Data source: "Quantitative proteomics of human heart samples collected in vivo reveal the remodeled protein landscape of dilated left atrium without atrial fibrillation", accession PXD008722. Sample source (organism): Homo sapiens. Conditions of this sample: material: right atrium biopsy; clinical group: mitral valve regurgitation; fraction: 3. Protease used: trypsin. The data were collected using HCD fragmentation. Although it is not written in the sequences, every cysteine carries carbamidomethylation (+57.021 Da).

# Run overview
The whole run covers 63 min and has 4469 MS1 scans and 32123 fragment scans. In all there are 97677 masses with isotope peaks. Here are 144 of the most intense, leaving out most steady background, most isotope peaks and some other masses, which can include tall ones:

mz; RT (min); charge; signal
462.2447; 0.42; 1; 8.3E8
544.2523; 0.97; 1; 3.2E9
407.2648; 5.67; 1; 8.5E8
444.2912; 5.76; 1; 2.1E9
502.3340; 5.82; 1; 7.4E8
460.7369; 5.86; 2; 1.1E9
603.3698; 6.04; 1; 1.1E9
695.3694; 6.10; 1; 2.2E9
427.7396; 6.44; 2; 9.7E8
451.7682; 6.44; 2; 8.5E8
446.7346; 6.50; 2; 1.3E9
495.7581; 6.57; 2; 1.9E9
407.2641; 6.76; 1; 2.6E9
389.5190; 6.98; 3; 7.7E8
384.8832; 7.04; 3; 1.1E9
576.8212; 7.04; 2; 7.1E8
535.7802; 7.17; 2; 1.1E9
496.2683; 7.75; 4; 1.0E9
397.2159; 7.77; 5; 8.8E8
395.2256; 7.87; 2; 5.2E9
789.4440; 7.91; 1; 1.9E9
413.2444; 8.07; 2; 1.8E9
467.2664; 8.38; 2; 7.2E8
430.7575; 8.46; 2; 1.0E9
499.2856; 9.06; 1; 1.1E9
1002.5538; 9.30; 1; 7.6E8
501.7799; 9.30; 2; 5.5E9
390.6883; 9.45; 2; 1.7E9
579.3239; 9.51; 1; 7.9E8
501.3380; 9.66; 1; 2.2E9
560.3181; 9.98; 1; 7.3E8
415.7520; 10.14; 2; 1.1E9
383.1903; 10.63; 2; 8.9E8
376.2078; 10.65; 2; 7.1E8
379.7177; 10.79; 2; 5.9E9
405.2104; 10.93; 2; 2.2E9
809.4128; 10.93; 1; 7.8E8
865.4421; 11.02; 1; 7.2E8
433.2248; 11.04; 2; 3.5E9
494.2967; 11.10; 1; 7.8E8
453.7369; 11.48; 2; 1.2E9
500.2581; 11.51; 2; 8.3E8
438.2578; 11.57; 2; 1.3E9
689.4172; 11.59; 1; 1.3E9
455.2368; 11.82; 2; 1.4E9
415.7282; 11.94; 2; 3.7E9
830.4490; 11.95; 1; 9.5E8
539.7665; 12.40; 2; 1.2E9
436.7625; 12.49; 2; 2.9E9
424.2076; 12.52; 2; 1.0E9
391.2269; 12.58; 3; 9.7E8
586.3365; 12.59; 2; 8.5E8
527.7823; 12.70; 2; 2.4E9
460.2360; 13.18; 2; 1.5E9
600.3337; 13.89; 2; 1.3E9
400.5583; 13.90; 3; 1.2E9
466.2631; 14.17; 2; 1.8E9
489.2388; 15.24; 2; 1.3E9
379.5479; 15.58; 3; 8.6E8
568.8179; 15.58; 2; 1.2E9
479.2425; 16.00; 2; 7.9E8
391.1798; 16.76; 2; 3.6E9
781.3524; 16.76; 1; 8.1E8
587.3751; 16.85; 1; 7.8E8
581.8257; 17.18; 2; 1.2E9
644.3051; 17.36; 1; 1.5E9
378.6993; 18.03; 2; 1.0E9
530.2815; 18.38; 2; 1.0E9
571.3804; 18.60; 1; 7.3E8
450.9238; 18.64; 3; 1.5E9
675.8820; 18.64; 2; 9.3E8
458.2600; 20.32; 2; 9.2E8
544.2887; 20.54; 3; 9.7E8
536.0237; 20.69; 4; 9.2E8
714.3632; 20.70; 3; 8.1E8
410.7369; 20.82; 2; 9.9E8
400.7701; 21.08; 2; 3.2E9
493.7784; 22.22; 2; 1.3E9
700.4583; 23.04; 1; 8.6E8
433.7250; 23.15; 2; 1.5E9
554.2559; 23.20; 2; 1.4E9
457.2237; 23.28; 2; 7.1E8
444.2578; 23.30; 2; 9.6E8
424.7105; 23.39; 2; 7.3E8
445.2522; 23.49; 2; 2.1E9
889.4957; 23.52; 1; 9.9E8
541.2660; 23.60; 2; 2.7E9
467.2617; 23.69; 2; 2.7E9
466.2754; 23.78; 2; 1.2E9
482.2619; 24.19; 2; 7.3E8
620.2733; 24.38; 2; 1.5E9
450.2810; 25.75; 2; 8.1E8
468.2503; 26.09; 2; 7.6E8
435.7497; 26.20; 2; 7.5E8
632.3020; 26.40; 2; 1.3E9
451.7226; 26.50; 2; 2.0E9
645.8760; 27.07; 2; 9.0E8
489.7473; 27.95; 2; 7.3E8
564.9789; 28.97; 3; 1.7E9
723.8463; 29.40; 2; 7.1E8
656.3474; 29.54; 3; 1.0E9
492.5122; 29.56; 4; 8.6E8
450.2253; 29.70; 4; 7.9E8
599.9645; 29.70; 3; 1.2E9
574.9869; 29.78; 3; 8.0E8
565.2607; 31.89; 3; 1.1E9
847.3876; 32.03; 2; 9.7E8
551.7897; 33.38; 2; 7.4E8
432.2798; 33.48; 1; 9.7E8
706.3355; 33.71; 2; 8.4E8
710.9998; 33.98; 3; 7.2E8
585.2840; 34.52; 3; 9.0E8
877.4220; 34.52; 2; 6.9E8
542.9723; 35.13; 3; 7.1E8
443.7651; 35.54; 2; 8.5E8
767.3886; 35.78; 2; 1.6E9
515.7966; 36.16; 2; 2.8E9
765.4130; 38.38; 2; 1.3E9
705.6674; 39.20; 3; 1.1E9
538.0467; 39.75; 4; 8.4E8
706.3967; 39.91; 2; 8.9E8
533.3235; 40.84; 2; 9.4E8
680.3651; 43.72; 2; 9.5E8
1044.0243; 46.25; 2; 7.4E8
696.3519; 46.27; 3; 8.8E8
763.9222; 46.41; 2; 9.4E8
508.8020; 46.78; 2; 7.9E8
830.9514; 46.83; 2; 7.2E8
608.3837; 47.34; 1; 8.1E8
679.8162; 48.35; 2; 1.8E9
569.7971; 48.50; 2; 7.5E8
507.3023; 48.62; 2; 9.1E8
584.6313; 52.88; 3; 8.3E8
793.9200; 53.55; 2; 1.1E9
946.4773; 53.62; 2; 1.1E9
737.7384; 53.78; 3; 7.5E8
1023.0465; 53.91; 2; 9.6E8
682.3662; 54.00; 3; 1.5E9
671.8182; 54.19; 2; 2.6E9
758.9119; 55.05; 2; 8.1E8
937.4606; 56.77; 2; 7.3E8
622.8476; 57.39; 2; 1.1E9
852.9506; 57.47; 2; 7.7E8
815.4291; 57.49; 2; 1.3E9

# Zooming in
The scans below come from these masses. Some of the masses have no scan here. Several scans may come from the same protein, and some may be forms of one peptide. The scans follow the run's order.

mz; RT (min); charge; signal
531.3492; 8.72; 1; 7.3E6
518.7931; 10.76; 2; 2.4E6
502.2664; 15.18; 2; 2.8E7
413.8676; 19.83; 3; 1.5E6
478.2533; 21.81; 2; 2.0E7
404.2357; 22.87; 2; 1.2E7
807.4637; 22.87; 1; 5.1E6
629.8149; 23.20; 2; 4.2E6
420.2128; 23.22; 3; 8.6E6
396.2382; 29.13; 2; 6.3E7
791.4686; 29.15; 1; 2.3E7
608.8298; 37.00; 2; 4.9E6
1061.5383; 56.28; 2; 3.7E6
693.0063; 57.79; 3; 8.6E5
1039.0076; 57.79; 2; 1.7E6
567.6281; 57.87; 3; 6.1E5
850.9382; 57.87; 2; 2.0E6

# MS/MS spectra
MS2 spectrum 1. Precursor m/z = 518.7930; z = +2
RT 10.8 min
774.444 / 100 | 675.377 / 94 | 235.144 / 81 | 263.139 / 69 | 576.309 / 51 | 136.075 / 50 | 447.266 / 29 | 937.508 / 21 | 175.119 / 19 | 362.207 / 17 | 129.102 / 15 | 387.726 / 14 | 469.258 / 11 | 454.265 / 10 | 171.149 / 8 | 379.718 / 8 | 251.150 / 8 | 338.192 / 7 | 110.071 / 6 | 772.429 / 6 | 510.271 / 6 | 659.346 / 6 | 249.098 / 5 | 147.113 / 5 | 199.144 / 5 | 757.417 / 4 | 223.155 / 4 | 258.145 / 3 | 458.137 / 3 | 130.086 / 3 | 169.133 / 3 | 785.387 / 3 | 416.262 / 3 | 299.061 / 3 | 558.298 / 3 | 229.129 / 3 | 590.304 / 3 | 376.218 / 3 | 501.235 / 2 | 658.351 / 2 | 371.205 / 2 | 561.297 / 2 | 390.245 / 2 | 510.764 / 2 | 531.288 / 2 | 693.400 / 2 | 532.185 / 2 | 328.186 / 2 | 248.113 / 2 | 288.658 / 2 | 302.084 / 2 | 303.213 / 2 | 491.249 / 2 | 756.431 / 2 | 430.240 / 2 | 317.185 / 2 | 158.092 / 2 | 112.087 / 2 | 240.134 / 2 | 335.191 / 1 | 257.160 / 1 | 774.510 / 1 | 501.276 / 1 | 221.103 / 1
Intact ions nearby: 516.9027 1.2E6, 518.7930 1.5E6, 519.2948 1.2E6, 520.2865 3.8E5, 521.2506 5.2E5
Peptide candidates:
* VYVVEGSKR 99%
Assignments:
774.444 / 100 y(7) | 675.377 / 94 y(6) | 235.144 / 81 a(2) | 263.139 / 69 b(2) | 576.309 / 51 y(5) | 136.075 / 50 immonium Y | 447.266 / 29 y(4) | 937.508 / 21 y(8) | 175.119 / 19 y(1) | 362.207 / 17 b(3) | 129.102 / 15 ? | 387.726 / 14 y(7)^2+ | 469.258 / 11 y(8)^2+ | 454.265 / 10 ? | 171.149 / 8 internal VV-CO | 379.718 / 8 ? | 251.150 / 8 ? | 338.192 / 7 y(6)^2+ | 110.071 / 6 ? | 772.429 / 6 ? | 510.271 / 6 ? | 659.346 / 6 ? | 249.098 / 5 ? | 147.113 / 5 ? | 199.144 / 5 internal VV | 757.417 / 4 y(7)-NH3 | 223.155 / 4 ? | 258.145 / 3 ? | 458.137 / 3 ? | 130.086 / 3 ? | 169.133 / 3 ? | 785.387 / 3 ? | 416.262 / 3 ? | 299.061 / 3 ? | 558.298 / 3 y(5)-H2O | 229.129 / 3 ? | 590.304 / 3 ? | 376.218 / 3 ? | 501.235 / 2 ? | 658.351 / 2 y(6)-NH3 | 371.205 / 2 ? | 561.297 / 2 ? | 390.245 / 2 y(3) | 510.764 / 2 ? | 531.288 / 2 ? | 693.400 / 2 ? | 532.185 / 2 ? | 328.186 / 2 internal VVE | 248.113 / 2 ? | 288.658 / 2 y(5)^2+ | 302.084 / 2 ? | 303.213 / 2 y(2) | 491.249 / 2 internal YVVE | 756.431 / 2 y(7)-H2O | 430.240 / 2 y(4)-NH3 | 317.185 / 2 ? | 158.092 / 2 y(1)-NH3 | 112.087 / 2 immonium R-NH3 | 240.134 / 2 ? | 335.191 / 1 ? | 257.160 / 1 ? | 774.510 / 1 ? | 501.276 / 1 ? | 221.103 / 1 ?

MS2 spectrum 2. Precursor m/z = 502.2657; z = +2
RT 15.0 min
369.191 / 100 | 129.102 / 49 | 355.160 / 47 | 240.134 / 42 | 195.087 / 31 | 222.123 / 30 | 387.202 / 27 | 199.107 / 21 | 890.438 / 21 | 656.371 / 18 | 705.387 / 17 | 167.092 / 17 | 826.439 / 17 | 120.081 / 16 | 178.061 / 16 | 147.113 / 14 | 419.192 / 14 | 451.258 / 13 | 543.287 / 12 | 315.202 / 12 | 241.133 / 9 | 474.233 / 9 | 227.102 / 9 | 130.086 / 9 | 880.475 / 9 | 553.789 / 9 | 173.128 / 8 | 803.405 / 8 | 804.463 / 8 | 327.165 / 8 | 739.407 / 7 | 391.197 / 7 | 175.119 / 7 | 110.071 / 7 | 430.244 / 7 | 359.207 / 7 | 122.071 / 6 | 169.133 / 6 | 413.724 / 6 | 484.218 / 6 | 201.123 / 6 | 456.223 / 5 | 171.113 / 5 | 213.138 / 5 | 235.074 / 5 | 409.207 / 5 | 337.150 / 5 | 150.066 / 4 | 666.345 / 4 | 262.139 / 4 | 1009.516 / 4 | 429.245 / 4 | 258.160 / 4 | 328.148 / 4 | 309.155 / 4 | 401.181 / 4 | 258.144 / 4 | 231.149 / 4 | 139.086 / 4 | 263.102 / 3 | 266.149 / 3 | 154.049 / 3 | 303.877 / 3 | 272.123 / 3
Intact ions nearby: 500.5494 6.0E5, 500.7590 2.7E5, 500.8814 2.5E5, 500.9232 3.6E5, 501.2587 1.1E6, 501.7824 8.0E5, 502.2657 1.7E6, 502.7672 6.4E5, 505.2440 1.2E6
Peptide candidates:
* ISM[+15.9949]INNPAK 90%
Assignments:
369.191 / 100 ? | 129.102 / 49 y(1)-H2O | 355.160 / 47 ? | 240.134 / 42 ? | 195.087 / 31 ? | 222.123 / 30 ? | 387.202 / 27 ? | 199.107 / 21 ? | 890.438 / 21 y(8) | 656.371 / 18 y(6) | 705.387 / 17 ? | 167.092 / 17 ? | 826.439 / 17 y(8)-CH4SO | 120.081 / 16 ? | 178.061 / 16 ? | 147.113 / 14 y(1) | 419.192 / 14 ? | 451.258 / 13 ? | 543.287 / 12 y(5) | 315.202 / 12 y(3) | 241.133 / 9 ? | 474.233 / 9 ? | 227.102 / 9 ? | 130.086 / 9 y(1)-NH3 | 880.475 / 9 ? | 553.789 / 9 ? | 173.128 / 8 a(2) | 803.405 / 8 y(7) | 804.463 / 8 ? | 327.165 / 8 ? | 739.407 / 7 y(7)-CH4SO | 391.197 / 7 ? | 175.119 / 7 ? | 110.071 / 7 ? | 430.244 / 7 ? | 359.207 / 7 ? | 122.071 / 6 ? | 169.133 / 6 ? | 413.724 / 6 ? | 484.218 / 6 ? | 201.123 / 6 b(2) | 456.223 / 5 ? | 171.113 / 5 ? | 213.138 / 5 ? | 235.074 / 5 ? | 409.207 / 5 ? | 337.150 / 5 ? | 150.066 / 4 ? | 666.345 / 4 ? | 262.139 / 4 ? | 1009.516 / 4 ? | 429.245 / 4 y(4) | 258.160 / 4 ? | 328.148 / 4 ? | 309.155 / 4 ? | 401.181 / 4 ? | 258.144 / 4 ? | 231.149 / 4 ? | 139.086 / 4 ? | 263.102 / 3 ? | 266.149 / 3 ? | 154.049 / 3 ? | 303.877 / 3 ? | 272.123 / 3 ?

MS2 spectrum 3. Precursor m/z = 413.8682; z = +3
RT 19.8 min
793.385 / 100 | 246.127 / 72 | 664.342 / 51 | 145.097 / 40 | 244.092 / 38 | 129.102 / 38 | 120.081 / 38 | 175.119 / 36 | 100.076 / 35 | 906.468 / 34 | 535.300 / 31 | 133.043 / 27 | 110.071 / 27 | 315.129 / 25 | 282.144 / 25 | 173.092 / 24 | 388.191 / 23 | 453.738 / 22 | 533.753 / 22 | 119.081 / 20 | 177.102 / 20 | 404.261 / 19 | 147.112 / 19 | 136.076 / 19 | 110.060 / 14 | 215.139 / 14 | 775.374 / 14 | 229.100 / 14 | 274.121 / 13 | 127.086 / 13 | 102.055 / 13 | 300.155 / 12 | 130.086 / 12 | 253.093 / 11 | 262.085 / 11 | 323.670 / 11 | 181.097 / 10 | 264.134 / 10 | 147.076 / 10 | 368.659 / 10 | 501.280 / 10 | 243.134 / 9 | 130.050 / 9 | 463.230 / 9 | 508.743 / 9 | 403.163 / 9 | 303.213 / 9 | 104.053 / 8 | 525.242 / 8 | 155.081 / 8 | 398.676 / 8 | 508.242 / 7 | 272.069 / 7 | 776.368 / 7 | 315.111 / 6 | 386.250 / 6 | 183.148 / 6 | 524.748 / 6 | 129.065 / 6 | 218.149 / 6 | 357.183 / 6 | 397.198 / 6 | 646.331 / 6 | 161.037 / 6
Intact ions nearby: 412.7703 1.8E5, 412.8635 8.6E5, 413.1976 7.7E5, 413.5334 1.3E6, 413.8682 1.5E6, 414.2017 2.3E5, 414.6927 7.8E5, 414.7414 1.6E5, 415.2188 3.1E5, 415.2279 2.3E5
Peptide candidates: unassigned

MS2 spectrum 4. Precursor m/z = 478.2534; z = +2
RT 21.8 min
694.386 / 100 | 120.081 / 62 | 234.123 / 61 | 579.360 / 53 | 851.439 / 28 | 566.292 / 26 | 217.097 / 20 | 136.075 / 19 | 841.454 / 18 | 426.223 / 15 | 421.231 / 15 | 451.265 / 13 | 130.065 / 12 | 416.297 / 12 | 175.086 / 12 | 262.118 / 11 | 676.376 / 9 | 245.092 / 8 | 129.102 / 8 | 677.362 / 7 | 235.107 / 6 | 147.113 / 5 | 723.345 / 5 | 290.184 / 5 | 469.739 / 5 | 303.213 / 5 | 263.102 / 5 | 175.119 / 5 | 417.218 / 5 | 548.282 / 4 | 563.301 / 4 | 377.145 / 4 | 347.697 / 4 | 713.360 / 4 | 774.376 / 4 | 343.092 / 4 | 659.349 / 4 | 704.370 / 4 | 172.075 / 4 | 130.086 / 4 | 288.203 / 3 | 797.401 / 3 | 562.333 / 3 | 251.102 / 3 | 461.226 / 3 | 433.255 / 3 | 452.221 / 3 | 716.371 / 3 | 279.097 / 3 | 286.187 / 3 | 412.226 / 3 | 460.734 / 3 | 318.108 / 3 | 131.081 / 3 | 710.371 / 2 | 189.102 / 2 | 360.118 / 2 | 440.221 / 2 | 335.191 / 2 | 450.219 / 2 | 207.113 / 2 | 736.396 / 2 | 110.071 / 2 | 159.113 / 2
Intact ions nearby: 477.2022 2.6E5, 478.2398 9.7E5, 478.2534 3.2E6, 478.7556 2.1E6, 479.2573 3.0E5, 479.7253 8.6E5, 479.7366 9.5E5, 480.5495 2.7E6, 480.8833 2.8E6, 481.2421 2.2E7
Peptide candidates:
* NFDYLRK 99%
Assignments:
694.386 / 100 y(5) | 120.081 / 62 immonium F | 234.123 / 61 a(2) | 579.360 / 53 y(4) | 851.439 / 28 ? | 566.292 / 26 ? | 217.097 / 20 ? | 136.075 / 19 immonium Y | 841.454 / 18 y(6) | 426.223 / 15 ? | 421.231 / 15 y(6)^2+ | 451.265 / 13 ? | 130.065 / 12 ? | 416.297 / 12 y(3) | 175.086 / 12 ? | 262.118 / 11 b(2) | 676.376 / 9 y(5)-H2O | 245.092 / 8 b(2)-NH3 | 129.102 / 8 y(1)-H2O | 677.362 / 7 y(5)-NH3 | 235.107 / 6 internal FD-CO | 147.113 / 5 y(1) | 723.345 / 5 ? | 290.184 / 5 y(4)^2+ | 469.739 / 5 precursor-NH3^2+ | 303.213 / 5 y(2) | 263.102 / 5 internal FD | 175.119 / 5 ? | 417.218 / 5 ? | 548.282 / 4 internal DYLR | 563.301 / 4 ? | 377.145 / 4 b(3) | 347.697 / 4 y(5)^2+ | 713.360 / 4 ? | 774.376 / 4 ? | 343.092 / 4 ? | 659.349 / 4 ? | 704.370 / 4 ? | 172.075 / 4 ? | 130.086 / 4 y(1)-NH3 | 288.203 / 3 ? | 797.401 / 3 ? | 562.333 / 3 y(4)-NH3 | 251.102 / 3 internal DY-CO | 461.226 / 3 ? | 433.255 / 3 internal YLR | 452.221 / 3 ? | 716.371 / 3 ? | 279.097 / 3 internal DY | 286.187 / 3 y(2)-NH3 | 412.226 / 3 y(6)-H2O^2+ | 460.734 / 3 ? | 318.108 / 3 ? | 131.081 / 3 ? | 710.371 / 2 ? | 189.102 / 2 ? | 360.118 / 2 b(3)-NH3 | 440.221 / 2 ? | 335.191 / 2 ? | 450.219 / 2 ? | 207.113 / 2 ? | 736.396 / 2 ? | 110.071 / 2 ? | 159.113 / 2 ?

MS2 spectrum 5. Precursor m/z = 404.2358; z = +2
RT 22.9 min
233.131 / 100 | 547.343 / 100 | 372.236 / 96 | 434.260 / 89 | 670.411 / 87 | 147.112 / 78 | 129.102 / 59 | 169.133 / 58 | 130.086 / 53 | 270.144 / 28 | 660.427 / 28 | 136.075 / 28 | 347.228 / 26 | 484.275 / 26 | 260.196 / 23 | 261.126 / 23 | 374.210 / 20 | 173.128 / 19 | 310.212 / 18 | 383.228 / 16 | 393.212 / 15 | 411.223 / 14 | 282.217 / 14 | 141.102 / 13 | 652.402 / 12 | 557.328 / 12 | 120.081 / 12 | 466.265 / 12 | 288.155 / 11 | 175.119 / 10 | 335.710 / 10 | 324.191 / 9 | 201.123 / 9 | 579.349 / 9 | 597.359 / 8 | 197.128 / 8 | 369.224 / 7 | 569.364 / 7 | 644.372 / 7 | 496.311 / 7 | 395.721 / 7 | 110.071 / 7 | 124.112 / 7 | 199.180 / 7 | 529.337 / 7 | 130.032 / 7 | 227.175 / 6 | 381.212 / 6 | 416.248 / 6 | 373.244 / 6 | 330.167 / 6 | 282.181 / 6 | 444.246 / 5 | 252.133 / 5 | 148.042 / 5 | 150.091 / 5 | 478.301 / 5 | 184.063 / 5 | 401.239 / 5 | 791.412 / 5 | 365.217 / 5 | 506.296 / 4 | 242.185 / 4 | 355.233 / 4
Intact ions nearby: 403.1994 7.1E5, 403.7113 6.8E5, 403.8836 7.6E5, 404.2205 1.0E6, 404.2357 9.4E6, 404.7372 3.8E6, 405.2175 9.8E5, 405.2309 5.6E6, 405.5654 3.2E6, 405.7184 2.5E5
Peptide candidates:
* M[+15.9949]LISSIK 99%
Assignments:
233.131 / 100 a(2) | 547.343 / 100 y(5) | 372.236 / 96 precursor-CH4SO^2+ | 434.260 / 89 y(4) | 670.411 / 87 ? | 147.112 / 78 y(1) | 129.102 / 59 y(1)-H2O | 169.133 / 58 ? | 130.086 / 53 y(1)-NH3 | 270.144 / 28 internal ISS-H2O | 660.427 / 28 y(6) | 136.075 / 28 ? | 347.228 / 26 y(3) | 484.275 / 26 b(5)-CH4SO | 260.196 / 23 y(2) | 261.126 / 23 b(2) | 374.210 / 20 b(3) | 173.128 / 19 internal IS-CO | 310.212 / 18 b(3)-CH4SO | 383.228 / 16 ? | 393.212 / 15 ? | 411.223 / 14 ? | 282.217 / 14 ? | 141.102 / 13 ? | 652.402 / 12 ? | 557.328 / 12 ? | 120.081 / 12 ? | 466.265 / 12 ? | 288.155 / 11 internal ISS | 175.119 / 10 ? | 335.710 / 10 ? | 324.191 / 9 ? | 201.123 / 9 internal IS | 579.349 / 9 ? | 597.359 / 8 b(6)-CH4SO | 197.128 / 8 b(2)-CH4SO | 369.224 / 7 ? | 569.364 / 7 ? | 644.372 / 7 ? | 496.311 / 7 ? | 395.721 / 7 precursor-NH3^2+ | 110.071 / 7 ? | 124.112 / 7 ? | 199.180 / 7 internal LI-CO | 529.337 / 7 y(5)-H2O | 130.032 / 7 ? | 227.175 / 6 internal LI | 381.212 / 6 ? | 416.248 / 6 y(4)-H2O | 373.244 / 6 ? | 330.167 / 6 ? | 282.181 / 6 ? | 444.246 / 5 ? | 252.133 / 5 ? | 148.042 / 5 ? | 150.091 / 5 ? | 478.301 / 5 ? | 184.063 / 5 ? | 401.239 / 5 internal LISS | 791.412 / 5 ? | 365.217 / 5 ? | 506.296 / 4 ? | 242.185 / 4 y(2)-H2O | 355.233 / 4 ?

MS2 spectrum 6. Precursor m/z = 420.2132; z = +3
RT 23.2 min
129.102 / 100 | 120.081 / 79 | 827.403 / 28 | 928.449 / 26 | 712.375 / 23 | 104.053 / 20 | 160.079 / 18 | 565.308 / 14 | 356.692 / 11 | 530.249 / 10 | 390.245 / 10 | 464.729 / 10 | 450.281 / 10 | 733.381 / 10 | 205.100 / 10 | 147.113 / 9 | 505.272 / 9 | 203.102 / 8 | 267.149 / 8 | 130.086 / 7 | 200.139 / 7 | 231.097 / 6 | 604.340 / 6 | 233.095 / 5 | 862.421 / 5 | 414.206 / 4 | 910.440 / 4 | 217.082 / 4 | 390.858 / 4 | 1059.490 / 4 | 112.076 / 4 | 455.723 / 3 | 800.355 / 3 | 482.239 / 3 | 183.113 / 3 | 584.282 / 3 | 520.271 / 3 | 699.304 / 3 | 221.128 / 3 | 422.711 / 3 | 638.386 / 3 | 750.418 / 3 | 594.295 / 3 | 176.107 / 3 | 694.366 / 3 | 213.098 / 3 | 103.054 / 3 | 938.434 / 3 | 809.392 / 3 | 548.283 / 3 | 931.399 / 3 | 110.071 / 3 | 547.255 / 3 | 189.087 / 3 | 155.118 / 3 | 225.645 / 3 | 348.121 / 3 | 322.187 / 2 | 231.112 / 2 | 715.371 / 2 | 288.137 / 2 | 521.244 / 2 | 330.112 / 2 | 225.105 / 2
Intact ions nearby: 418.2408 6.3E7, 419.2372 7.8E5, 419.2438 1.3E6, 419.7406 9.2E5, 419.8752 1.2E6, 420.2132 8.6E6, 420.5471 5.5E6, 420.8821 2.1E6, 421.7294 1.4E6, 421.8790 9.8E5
Peptide candidates:
* AKMTDFDRFK 99%
Assignments:
129.102 / 100 y(1)-H2O | 120.081 / 79 immonium F | 827.403 / 28 y(6) | 928.449 / 26 y(7) | 712.375 / 23 y(5) | 104.053 / 20 immonium M | 160.079 / 18 ? | 565.308 / 14 y(4) | 356.692 / 11 y(5)^2+ | 530.249 / 10 y(8)^2+ | 390.245 / 10 ? | 464.729 / 10 y(7)^2+ | 450.281 / 10 y(3) | 733.381 / 10 ? | 205.100 / 10 internal MT-CO | 147.113 / 9 y(1) | 505.272 / 9 ? | 203.102 / 8 ? | 267.149 / 8 ? | 130.086 / 7 y(1)-NH3 | 200.139 / 7 b(2) | 231.097 / 6 ? | 604.340 / 6 ? | 233.095 / 5 internal MT | 862.421 / 5 ? | 414.206 / 4 y(6)^2+ | 910.440 / 4 y(7)-H2O | 217.082 / 4 internal TD | 390.858 / 4 ? | 1059.490 / 4 y(8) | 112.076 / 4 ? | 455.723 / 3 y(7)-H2O^2+ | 800.355 / 3 ? | 482.239 / 3 ? | 183.113 / 3 b(2)-NH3 | 584.282 / 3 ? | 520.271 / 3 ? | 699.304 / 3 ? | 221.128 / 3 ? | 422.711 / 3 ? | 638.386 / 3 ? | 750.418 / 3 ? | 594.295 / 3 y(9)^2+ | 176.107 / 3 ? | 694.366 / 3 y(5)-H2O | 213.098 / 3 ? | 103.054 / 3 ? | 938.434 / 3 ? | 809.392 / 3 y(6)-H2O | 548.283 / 3 y(4)-NH3 | 931.399 / 3 ? | 110.071 / 3 ? | 547.255 / 3 b(5) | 189.087 / 3 internal TD-CO | 155.118 / 3 ? | 225.645 / 3 y(3)^2+ | 348.121 / 3 internal MTD | 322.187 / 2 ? | 231.112 / 2 ? | 715.371 / 2 ? | 288.137 / 2 ? | 521.244 / 2 y(8)-H2O^2+ | 330.112 / 2 internal MTD-H2O | 225.105 / 2 ?

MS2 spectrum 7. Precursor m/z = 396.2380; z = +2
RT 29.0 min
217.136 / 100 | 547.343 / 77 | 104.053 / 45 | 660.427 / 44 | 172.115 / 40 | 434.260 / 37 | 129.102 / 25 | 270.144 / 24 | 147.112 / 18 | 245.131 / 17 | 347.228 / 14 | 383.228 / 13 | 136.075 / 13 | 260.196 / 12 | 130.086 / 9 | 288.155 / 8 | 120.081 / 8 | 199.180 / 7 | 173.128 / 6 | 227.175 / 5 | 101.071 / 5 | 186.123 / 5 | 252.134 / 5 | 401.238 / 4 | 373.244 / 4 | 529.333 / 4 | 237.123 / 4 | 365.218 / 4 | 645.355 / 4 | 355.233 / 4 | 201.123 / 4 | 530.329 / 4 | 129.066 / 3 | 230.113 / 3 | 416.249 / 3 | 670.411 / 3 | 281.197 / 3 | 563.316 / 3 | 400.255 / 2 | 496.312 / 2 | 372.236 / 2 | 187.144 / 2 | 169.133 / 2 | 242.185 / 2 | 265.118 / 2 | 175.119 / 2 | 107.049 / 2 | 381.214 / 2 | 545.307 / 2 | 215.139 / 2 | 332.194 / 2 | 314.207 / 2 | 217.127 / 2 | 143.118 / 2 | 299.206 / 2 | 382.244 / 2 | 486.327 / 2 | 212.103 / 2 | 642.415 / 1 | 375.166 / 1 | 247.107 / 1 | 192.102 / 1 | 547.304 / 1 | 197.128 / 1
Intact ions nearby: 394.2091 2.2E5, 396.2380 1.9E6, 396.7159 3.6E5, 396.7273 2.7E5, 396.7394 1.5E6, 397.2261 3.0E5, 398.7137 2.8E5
Against scan 5, this peptide measures about 16.00 Da lighter. Recurring here: scan 5's y(1), y(2), y(3), y(4), y(5) and y(6). Moved by the same mass: scan 5's b(2) to 245.131.
Peptide candidates:
* MLISSIK 99%
Assignments:
217.136 / 100 a(2) | 547.343 / 77 y(5) | 104.053 / 45 immonium M | 660.427 / 44 y(6) | 172.115 / 40 ? | 434.260 / 37 y(4) | 129.102 / 25 y(1)-H2O | 270.144 / 24 internal ISS-H2O | 147.112 / 18 y(1) | 245.131 / 17 b(2) | 347.228 / 14 y(3) | 383.228 / 13 ? | 136.075 / 13 ? | 260.196 / 12 y(2) | 130.086 / 9 y(1)-NH3 | 288.155 / 8 internal ISS | 120.081 / 8 ? | 199.180 / 7 internal LI-CO | 173.128 / 6 internal IS-CO | 227.175 / 5 internal LI | 101.071 / 5 ? | 186.123 / 5 ? | 252.134 / 5 ? | 401.238 / 4 internal LISS | 373.244 / 4 ? | 529.333 / 4 y(5)-H2O | 237.123 / 4 ? | 365.218 / 4 ? | 645.355 / 4 ? | 355.233 / 4 ? | 201.123 / 4 internal IS | 530.329 / 4 ? | 129.066 / 3 ? | 230.113 / 3 ? | 416.249 / 3 y(4)-H2O | 670.411 / 3 ? | 281.197 / 3 ? | 563.316 / 3 ? | 400.255 / 2 ? | 496.312 / 2 ? | 372.236 / 2 ? | 187.144 / 2 ? | 169.133 / 2 ? | 242.185 / 2 y(2)-H2O | 265.118 / 2 ? | 175.119 / 2 ? | 107.049 / 2 ? | 381.214 / 2 ? | 545.307 / 2 ? | 215.139 / 2 ? | 332.194 / 2 ? | 314.207 / 2 internal LIS | 217.127 / 2 ? | 143.118 / 2 ? | 299.206 / 2 ? | 382.244 / 2 ? | 486.327 / 2 ? | 212.103 / 2 ? | 642.415 / 1 y(6)-H2O | 375.166 / 1 ? | 247.107 / 1 ? | 192.102 / 1 ? | 547.304 / 1 ? | 197.128 / 1 ?

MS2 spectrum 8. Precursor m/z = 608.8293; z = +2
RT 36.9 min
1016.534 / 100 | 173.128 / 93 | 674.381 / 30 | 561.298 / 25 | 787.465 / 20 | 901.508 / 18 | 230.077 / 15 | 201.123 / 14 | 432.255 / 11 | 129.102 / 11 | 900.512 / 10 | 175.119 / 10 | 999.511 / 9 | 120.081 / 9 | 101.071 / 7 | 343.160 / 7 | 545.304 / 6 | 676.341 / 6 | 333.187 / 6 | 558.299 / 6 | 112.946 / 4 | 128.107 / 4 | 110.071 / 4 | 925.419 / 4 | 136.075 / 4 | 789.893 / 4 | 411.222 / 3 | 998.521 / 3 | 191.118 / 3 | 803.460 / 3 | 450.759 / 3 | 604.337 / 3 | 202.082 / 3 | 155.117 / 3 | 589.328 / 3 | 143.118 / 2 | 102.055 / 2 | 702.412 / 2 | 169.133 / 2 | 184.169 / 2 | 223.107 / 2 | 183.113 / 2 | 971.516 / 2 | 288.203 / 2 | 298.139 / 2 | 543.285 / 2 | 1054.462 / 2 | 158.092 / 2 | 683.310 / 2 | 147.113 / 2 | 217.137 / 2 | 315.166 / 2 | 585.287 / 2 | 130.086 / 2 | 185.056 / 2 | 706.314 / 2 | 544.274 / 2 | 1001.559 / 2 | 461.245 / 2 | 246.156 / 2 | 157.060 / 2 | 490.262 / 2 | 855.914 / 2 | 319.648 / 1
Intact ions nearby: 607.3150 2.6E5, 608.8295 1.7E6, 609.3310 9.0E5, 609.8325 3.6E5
Peptide candidates:
* TVDNLLEVSAR 99%
Assignments:
1016.534 / 100 y(9) | 173.128 / 93 a(2) | 674.381 / 30 y(6) | 561.298 / 25 y(5) | 787.465 / 20 y(7) | 901.508 / 18 y(8) | 230.077 / 15 internal DN | 201.123 / 14 b(2) | 432.255 / 11 y(4) | 129.102 / 11 ? | 900.512 / 10 ? | 175.119 / 10 y(1) | 999.511 / 9 y(9)-NH3 | 120.081 / 9 ? | 101.071 / 7 ? | 343.160 / 7 internal DNL | 545.304 / 6 ? | 676.341 / 6 ? | 333.187 / 6 y(3) | 558.299 / 6 y(10)^2+ | 112.946 / 4 ? | 128.107 / 4 ? | 110.071 / 4 ? | 925.419 / 4 ? | 136.075 / 4 ? | 789.893 / 4 ? | 411.222 / 3 ? | 998.521 / 3 y(9)-H2O | 191.118 / 3 ? | 803.460 / 3 ? | 450.759 / 3 ? | 604.337 / 3 ? | 202.082 / 3 internal DN-CO | 155.117 / 3 ? | 589.328 / 3 ? | 143.118 / 2 ? | 102.055 / 2 immonium E | 702.412 / 2 ? | 169.133 / 2 ? | 184.169 / 2 ? | 223.107 / 2 ? | 183.113 / 2 b(2)-H2O | 971.516 / 2 ? | 288.203 / 2 ? | 298.139 / 2 b(3)-H2O | 543.285 / 2 ? | 1054.462 / 2 ? | 158.092 / 2 y(1)-NH3 | 683.310 / 2 ? | 147.113 / 2 ? | 217.137 / 2 ? | 315.166 / 2 ? | 585.287 / 2 ? | 130.086 / 2 ? | 185.056 / 2 ? | 706.314 / 2 ? | 544.274 / 2 y(5)-NH3 | 1001.559 / 2 ? | 461.245 / 2 ? | 246.156 / 2 y(2) | 157.060 / 2 ? | 490.262 / 2 ? | 855.914 / 2 ? | 319.648 / 1 ?

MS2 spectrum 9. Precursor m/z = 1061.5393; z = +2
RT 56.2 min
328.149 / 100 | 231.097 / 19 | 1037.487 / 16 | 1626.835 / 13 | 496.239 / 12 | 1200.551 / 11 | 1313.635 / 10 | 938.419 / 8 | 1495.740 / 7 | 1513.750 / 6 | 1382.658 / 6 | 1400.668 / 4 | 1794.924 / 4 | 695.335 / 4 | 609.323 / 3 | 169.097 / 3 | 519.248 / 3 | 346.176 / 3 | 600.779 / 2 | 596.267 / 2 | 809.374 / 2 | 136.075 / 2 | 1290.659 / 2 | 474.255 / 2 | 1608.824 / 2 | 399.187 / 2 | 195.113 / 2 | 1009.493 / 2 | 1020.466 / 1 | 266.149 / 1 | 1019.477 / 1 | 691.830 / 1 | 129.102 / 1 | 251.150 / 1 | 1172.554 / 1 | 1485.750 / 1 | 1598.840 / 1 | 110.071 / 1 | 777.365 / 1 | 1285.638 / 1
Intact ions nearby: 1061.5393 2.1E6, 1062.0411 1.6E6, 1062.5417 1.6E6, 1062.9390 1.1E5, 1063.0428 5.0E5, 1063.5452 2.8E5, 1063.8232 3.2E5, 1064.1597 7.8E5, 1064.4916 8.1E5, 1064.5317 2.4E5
Peptide candidates:
* HLDTEVNEVYISLLPAPPD 99%
Assignments:
328.149 / 100 y(3) | 231.097 / 19 y(2) | 1037.487 / 16 b(9) | 1626.835 / 13 b(14) | 496.239 / 12 y(5) | 1200.551 / 11 b(10) | 1313.635 / 10 b(11) | 938.419 / 8 b(8) | 1495.740 / 7 b(13)-H2O | 1513.750 / 6 b(13) | 1382.658 / 6 b(12)-H2O | 1400.668 / 4 b(12) | 1794.924 / 4 b(16) | 695.335 / 4 b(6) | 609.323 / 3 y(6) | 169.097 / 3 internal PA | 519.248 / 3 b(9)^2+ | 346.176 / 3 ? | 600.779 / 2 b(10)^2+ | 596.267 / 2 b(5) | 809.374 / 2 b(7) | 136.075 / 2 immonium Y | 1290.659 / 2 ? | 474.255 / 2 ? | 1608.824 / 2 b(14)-H2O | 399.187 / 2 y(4) | 195.113 / 2 internal PP | 1009.493 / 2 a(9) | 1020.466 / 1 b(9)-NH3 | 266.149 / 1 internal PAP | 1019.477 / 1 b(9)-H2O | 691.830 / 1 b(12)-H2O^2+ | 129.102 / 1 ? | 251.150 / 1 b(2) | 1172.554 / 1 a(10) | 1485.750 / 1 a(13) | 1598.840 / 1 a(14) | 110.071 / 1 immonium H | 777.365 / 1 ? | 1285.638 / 1 a(11)

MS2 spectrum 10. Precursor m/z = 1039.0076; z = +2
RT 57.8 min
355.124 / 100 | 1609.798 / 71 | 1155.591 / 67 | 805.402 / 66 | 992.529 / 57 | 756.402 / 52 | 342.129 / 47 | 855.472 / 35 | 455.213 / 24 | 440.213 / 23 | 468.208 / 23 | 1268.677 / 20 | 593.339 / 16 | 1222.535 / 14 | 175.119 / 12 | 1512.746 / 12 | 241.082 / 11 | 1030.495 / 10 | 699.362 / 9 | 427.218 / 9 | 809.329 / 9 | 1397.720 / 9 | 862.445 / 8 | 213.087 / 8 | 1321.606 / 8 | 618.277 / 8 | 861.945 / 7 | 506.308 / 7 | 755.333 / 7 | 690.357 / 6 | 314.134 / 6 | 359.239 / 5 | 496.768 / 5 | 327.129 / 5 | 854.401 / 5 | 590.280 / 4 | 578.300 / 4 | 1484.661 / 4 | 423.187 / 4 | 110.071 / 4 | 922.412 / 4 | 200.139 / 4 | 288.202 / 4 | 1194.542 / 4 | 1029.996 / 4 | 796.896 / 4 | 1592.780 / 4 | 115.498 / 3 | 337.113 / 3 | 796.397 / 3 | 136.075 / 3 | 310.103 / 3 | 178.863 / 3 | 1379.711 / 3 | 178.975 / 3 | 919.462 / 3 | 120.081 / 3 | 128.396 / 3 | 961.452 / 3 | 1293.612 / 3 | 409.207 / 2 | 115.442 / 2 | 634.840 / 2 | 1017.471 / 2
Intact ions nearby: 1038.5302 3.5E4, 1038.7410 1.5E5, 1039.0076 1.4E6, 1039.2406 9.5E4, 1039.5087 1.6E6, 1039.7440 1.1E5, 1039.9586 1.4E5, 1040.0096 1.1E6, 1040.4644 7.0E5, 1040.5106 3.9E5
Peptide candidates:
* [-17.0265]-QENLPDEIYHVYSFALR 99%
Assignments:
355.124 / 100 b(3) | 1609.798 / 71 y(13) | 1155.591 / 67 y(9) | 805.402 / 66 y(13)^2+ | 992.529 / 57 y(8) | 756.402 / 52 y(6) | 342.129 / 47 internal PDE | 855.472 / 35 y(7) | 455.213 / 24 internal LPDE | 440.213 / 23 a(4) | 468.208 / 23 b(4) | 1268.677 / 20 y(10) | 593.339 / 16 y(5) | 1222.535 / 14 b(10) | 175.119 / 12 y(1) | 1512.746 / 12 y(12) | 241.082 / 11 b(2) | 1030.495 / 10 precursor-NH3^2+ | 699.362 / 9 y(11)^2+ | 427.218 / 9 ? | 809.329 / 9 b(7) | 1397.720 / 9 y(11) | 862.445 / 8 y(14)^2+ iso1 | 213.087 / 8 a(2) | 1321.606 / 8 b(11) | 618.277 / 8 internal PDEIY | 861.945 / 7 y(14)^2+ | 506.308 / 7 y(4) | 755.333 / 7 internal PDEIYH | 690.357 / 6 y(11)-H2O^2+ | 314.134 / 6 ? | 359.239 / 5 y(3) | 496.768 / 5 y(8)^2+ | 327.129 / 5 a(3) | 854.401 / 5 ? | 590.280 / 4 ? | 578.300 / 4 y(9)^2+ | 1484.661 / 4 b(12) | 423.187 / 4 ? | 110.071 / 4 immonium H | 922.412 / 4 b(8) | 200.139 / 4 ? | 288.202 / 4 y(2) | 1194.542 / 4 a(10) | 1029.996 / 4 precursor-H2O^2+ | 796.896 / 4 y(13)-NH3^2+ | 1592.780 / 4 y(13)-NH3 | 115.498 / 3 ? | 337.113 / 3 b(3)-H2O | 796.397 / 3 y(13)-H2O^2+ | 136.075 / 3 immonium Y | 310.103 / 3 ? | 178.863 / 3 ? | 1379.711 / 3 y(11)-H2O | 178.975 / 3 ? | 919.462 / 3 ? | 120.081 / 3 immonium F | 128.396 / 3 ? | 961.452 / 3 ? | 1293.612 / 3 a(11) | 409.207 / 2 ? | 115.442 / 2 ? | 634.840 / 2 y(10)^2+ | 1017.471 / 2 ?

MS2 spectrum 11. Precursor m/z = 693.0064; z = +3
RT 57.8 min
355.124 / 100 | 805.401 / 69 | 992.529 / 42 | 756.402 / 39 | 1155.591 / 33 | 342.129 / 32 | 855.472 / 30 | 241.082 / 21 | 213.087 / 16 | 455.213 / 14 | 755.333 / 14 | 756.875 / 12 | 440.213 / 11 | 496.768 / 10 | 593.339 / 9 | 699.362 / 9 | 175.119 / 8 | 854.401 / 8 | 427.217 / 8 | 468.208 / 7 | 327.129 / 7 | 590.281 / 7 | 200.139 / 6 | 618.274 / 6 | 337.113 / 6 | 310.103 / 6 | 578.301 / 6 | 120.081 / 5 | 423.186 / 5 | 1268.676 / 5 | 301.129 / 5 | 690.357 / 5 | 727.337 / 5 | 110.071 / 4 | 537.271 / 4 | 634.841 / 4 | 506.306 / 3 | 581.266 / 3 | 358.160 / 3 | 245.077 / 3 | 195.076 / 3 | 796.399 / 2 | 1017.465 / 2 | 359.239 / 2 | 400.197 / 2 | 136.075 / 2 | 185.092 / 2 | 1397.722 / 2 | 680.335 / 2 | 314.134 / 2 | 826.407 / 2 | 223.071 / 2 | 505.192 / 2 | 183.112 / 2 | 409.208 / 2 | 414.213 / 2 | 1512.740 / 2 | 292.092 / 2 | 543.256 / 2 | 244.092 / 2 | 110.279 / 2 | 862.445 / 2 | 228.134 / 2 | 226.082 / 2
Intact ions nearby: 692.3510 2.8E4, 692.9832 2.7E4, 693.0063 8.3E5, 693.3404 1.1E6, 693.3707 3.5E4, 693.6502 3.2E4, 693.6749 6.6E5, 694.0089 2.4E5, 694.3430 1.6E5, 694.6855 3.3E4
Same neutral mass as scan 10, at another charge and at about the same time. Recurring here: that scan's y(9), y(9)^2+, y(10), y(10)^2+, y(11), y(11)^2+, y(12) and y(13)^2+.
Peptide candidates:
* [-17.0265]-QENLPDEIYHVYSFALR 99%
Assignments:
355.124 / 100 b(3) | 805.401 / 69 y(13)^2+ | 992.529 / 42 y(8) | 756.402 / 39 y(6) | 1155.591 / 33 y(9) | 342.129 / 32 internal PDE | 855.472 / 30 y(7) | 241.082 / 21 b(2) | 213.087 / 16 a(2) | 455.213 / 14 internal LPDE | 755.333 / 14 internal PDEIYH | 756.875 / 12 y(12)^2+ | 440.213 / 11 a(4) | 496.768 / 10 y(8)^2+ | 593.339 / 9 y(5) | 699.362 / 9 y(11)^2+ | 175.119 / 8 y(1) | 854.401 / 8 ? | 427.217 / 8 ? | 468.208 / 7 b(4) | 327.129 / 7 a(3) | 590.281 / 7 ? | 200.139 / 6 internal NL-CO | 618.274 / 6 internal PDEIY | 337.113 / 6 b(3)-H2O | 310.103 / 6 ? | 578.301 / 6 y(9)^2+ | 120.081 / 5 immonium F | 423.186 / 5 ? | 1268.676 / 5 y(10) | 301.129 / 5 internal YH | 690.357 / 5 y(11)-H2O^2+ | 727.337 / 5 ? | 110.071 / 4 immonium H | 537.271 / 4 ? | 634.841 / 4 y(10)^2+ | 506.306 / 3 y(4) | 581.266 / 3 ? | 358.160 / 3 internal DEI | 245.077 / 3 internal DE | 195.076 / 3 ? | 796.399 / 2 y(13)-H2O^2+ | 1017.465 / 2 ? | 359.239 / 2 y(3) | 400.197 / 2 internal YHV | 136.075 / 2 immonium Y | 185.092 / 2 ? | 1397.722 / 2 y(11) | 680.335 / 2 ? | 314.134 / 2 ? | 826.407 / 2 ? | 223.071 / 2 b(2)-H2O | 505.192 / 2 ? | 183.112 / 2 ? | 409.208 / 2 ? | 414.213 / 2 internal IYH | 1512.740 / 2 y(12) | 292.092 / 2 ? | 543.256 / 2 internal EIYH | 244.092 / 2 internal EN | 110.279 / 2 ? | 862.445 / 2 ? | 228.134 / 2 internal NL | 226.082 / 2 internal EN-H2O

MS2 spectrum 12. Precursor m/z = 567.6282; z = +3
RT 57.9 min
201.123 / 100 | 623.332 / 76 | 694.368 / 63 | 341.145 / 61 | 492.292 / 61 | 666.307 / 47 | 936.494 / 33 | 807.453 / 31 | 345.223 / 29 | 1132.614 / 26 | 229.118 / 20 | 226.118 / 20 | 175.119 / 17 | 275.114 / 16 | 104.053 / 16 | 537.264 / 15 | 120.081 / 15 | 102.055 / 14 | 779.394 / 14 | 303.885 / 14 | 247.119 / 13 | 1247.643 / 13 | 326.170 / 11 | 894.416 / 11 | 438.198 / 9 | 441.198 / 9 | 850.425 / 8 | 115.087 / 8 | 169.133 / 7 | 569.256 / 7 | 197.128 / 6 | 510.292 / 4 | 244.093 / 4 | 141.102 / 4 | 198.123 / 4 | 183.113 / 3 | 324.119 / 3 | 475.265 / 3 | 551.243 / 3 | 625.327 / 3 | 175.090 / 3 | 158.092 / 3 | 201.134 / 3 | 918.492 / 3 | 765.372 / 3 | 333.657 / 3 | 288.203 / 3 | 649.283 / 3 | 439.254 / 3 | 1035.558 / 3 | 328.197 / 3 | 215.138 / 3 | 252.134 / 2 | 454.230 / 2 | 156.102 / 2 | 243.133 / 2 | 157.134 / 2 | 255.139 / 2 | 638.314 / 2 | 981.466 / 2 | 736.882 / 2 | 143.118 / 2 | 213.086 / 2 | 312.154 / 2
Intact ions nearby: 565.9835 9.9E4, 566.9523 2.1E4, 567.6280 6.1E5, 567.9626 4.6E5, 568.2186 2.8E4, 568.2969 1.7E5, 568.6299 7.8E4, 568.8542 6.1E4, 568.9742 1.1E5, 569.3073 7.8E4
Peptide candidates:
* DLPQDPVELAMFGLR 99%
Assignments:
201.123 / 100 a(2) | 623.332 / 76 y(5) | 694.368 / 63 y(6) | 341.145 / 61 internal PQD | 492.292 / 61 y(4) | 666.307 / 47 b(6) | 936.494 / 33 y(8) | 807.453 / 31 y(7) | 345.223 / 29 y(3) | 1132.614 / 26 y(10) | 229.118 / 20 b(2) | 226.118 / 20 internal PQ | 175.119 / 17 y(1) | 275.114 / 16 ? | 104.053 / 16 immonium M | 537.264 / 15 internal PQDPV | 120.081 / 15 immonium F | 102.055 / 14 immonium E | 779.394 / 14 ? | 303.885 / 14 ? | 247.119 / 13 ? | 1247.643 / 13 y(11) | 326.170 / 11 b(3) | 894.416 / 11 b(8) | 438.198 / 9 internal PQDP | 441.198 / 9 internal DPVE | 850.425 / 8 ? | 115.087 / 8 ? | 169.133 / 7 internal PV-CO | 569.256 / 7 b(5) | 197.128 / 6 internal PV | 510.292 / 4 internal PVELA | 244.093 / 4 internal QD | 141.102 / 4 ? | 198.123 / 4 internal PQ-CO | 183.113 / 3 ? | 324.119 / 3 ? | 475.265 / 3 y(4)-NH3 | 551.243 / 3 b(5)-H2O | 625.327 / 3 ? | 175.090 / 3 ? | 158.092 / 3 y(1)-NH3 | 201.134 / 3 ? | 918.492 / 3 y(8)-H2O | 765.372 / 3 b(7) | 333.657 / 3 ? | 288.203 / 3 y(2) | 649.283 / 3 b(6)-NH3 | 439.254 / 3 internal PVEL | 1035.558 / 3 y(9) | 328.197 / 3 y(3)-NH3 | 215.138 / 3 internal EL-CO | 252.134 / 2 ? | 454.230 / 2 b(4) | 156.102 / 2 ? | 243.133 / 2 internal EL | 157.134 / 2 ? | 255.139 / 2 ? | 638.314 / 2 a(6) | 981.466 / 2 ? | 736.882 / 2 y(13)^2+ | 143.118 / 2 ? | 213.086 / 2 internal DP | 312.154 / 2 internal DPV

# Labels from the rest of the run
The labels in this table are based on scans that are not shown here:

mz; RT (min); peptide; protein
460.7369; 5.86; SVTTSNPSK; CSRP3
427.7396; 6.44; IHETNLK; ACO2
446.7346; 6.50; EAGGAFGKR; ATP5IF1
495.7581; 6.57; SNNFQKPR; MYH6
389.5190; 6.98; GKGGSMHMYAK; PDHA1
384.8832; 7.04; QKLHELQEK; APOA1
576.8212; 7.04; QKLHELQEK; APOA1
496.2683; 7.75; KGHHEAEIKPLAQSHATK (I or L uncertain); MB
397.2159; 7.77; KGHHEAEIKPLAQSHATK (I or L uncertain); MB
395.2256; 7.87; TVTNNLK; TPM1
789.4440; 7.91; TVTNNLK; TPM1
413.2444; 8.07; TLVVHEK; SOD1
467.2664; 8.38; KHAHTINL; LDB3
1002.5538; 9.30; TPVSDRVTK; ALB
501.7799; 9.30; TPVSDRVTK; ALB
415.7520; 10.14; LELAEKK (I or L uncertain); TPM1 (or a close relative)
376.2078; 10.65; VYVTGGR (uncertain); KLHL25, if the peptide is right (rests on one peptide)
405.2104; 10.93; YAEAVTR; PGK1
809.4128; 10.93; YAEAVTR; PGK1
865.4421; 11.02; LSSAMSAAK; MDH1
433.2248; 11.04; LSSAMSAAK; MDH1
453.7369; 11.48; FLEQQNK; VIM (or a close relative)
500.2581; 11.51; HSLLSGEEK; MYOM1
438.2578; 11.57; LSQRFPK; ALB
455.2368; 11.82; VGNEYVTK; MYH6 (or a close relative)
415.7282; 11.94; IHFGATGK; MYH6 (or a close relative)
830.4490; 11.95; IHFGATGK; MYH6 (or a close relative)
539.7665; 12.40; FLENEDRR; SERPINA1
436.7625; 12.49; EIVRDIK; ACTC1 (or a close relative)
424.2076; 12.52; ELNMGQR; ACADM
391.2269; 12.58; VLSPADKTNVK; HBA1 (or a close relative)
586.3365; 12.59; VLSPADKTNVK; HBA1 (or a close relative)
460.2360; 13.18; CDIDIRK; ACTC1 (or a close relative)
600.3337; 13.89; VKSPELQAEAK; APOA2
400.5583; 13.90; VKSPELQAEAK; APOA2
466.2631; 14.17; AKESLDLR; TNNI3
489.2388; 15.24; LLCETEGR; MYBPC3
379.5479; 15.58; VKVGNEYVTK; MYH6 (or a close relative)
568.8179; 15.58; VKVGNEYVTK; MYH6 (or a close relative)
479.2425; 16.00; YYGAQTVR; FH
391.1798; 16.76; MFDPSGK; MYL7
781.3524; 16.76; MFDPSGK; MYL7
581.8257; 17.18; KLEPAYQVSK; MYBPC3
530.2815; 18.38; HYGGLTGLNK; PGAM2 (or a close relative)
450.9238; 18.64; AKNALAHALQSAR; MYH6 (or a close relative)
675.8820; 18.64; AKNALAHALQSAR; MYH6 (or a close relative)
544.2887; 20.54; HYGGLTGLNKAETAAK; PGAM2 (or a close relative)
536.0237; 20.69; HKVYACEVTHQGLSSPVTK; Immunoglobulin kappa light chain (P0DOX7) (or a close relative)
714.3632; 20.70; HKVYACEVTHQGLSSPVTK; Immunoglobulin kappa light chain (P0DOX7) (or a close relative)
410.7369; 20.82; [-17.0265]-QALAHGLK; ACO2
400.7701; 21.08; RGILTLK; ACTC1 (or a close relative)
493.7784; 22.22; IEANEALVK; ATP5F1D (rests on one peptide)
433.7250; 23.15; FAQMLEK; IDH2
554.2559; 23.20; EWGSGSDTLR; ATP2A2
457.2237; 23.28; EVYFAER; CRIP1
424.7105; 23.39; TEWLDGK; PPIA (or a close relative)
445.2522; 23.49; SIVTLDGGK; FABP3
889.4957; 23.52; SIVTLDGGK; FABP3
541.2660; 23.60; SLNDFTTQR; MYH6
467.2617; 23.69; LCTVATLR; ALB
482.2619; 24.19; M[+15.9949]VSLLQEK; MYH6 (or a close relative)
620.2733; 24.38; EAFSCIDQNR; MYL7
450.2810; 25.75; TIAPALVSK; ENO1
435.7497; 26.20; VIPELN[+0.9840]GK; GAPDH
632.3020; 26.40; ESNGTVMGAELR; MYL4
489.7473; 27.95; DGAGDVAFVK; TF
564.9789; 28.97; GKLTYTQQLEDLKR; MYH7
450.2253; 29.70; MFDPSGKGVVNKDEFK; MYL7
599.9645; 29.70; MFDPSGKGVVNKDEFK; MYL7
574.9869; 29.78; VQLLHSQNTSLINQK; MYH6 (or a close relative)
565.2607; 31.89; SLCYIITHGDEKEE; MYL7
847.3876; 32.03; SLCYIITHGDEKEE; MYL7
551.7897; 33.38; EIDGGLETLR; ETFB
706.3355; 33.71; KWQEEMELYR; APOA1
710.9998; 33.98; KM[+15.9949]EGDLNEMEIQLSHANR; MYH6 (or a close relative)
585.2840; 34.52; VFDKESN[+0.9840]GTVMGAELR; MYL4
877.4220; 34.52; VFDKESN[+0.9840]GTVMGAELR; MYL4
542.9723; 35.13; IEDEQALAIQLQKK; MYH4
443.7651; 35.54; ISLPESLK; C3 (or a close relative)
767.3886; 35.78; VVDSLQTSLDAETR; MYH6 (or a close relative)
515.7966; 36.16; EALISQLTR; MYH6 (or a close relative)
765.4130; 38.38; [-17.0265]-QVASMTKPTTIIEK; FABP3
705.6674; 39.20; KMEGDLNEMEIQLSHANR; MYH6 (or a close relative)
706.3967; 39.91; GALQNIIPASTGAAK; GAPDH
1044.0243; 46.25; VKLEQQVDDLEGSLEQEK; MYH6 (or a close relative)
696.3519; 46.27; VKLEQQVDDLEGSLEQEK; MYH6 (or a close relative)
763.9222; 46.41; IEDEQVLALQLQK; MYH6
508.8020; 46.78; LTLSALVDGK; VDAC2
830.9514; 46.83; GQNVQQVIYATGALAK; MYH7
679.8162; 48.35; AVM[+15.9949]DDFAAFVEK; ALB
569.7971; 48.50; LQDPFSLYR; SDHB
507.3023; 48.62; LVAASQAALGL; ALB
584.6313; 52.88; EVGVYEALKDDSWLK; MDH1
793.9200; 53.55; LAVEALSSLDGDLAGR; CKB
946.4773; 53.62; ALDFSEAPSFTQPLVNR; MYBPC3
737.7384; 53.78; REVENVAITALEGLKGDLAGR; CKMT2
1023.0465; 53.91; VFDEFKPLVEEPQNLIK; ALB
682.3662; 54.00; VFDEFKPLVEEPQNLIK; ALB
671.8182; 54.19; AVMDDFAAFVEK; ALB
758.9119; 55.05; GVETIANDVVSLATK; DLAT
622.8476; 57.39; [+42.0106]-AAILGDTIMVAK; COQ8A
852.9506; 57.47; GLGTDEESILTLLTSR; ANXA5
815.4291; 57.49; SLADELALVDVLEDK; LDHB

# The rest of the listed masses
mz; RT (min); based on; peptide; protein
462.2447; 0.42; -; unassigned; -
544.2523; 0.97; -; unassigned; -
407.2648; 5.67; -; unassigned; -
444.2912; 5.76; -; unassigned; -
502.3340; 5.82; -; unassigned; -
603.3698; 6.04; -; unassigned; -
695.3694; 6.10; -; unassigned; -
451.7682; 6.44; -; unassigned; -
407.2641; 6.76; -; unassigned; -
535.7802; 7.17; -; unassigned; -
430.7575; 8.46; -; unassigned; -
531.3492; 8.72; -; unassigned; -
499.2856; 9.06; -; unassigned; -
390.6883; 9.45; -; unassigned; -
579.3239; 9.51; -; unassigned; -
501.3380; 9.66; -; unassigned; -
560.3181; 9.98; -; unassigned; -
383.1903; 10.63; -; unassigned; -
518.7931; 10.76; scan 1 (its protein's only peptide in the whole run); VYVVEGSKR; ZMPSTE24 (rests on one peptide)
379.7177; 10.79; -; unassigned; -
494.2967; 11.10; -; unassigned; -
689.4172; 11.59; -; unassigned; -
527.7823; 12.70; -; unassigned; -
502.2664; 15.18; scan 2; ISM[+15.9949]INNPAK; UGGT1
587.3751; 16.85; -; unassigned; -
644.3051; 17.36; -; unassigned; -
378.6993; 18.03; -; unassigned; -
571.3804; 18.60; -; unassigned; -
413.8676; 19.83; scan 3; unassigned; -
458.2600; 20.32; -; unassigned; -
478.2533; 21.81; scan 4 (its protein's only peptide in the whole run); NFDYLRK; TMEM126B (rests on one peptide)
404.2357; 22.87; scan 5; M[+15.9949]LISSIK; IMPA1
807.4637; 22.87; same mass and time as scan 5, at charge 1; M[+15.9949]LISSIK; IMPA1
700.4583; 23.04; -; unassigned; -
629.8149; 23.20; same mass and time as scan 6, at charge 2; AKMTDFDRFK; RPL14
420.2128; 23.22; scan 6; AKMTDFDRFK; RPL14
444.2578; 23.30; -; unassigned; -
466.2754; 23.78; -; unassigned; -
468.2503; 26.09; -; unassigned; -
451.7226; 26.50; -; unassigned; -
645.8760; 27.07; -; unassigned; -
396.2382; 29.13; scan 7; MLISSIK; IMPA1
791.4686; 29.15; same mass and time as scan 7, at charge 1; MLISSIK; IMPA1
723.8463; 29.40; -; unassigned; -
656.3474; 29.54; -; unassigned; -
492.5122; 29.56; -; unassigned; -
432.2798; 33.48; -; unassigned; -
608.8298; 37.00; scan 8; TVDNLLEVSAR; HSPB2
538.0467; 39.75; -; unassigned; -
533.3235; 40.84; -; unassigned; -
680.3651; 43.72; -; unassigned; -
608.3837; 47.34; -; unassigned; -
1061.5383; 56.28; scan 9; HLDTEVNEVYISLLPAPPD; HSPB2
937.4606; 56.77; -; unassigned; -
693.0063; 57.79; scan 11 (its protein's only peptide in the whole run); [-17.0265]-QENLPDEIYHVYSFALR; NTMT1 (rests on one peptide)
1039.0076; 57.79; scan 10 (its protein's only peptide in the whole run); [-17.0265]-QENLPDEIYHVYSFALR; NTMT1 (rests on one peptide)
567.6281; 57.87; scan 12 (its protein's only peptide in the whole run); DLPQDPVELAMFGLR; ECSIT (rests on one peptide)
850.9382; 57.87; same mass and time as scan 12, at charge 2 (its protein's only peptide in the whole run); DLPQDPVELAMFGLR; ECSIT (rests on one peptide)

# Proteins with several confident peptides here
- Scans 8 and 9: 2 peptides of Heat shock protein beta-2 (HSPB2, Q16082). These scans cover residues 92-102 and 152-170 of its 182 residues.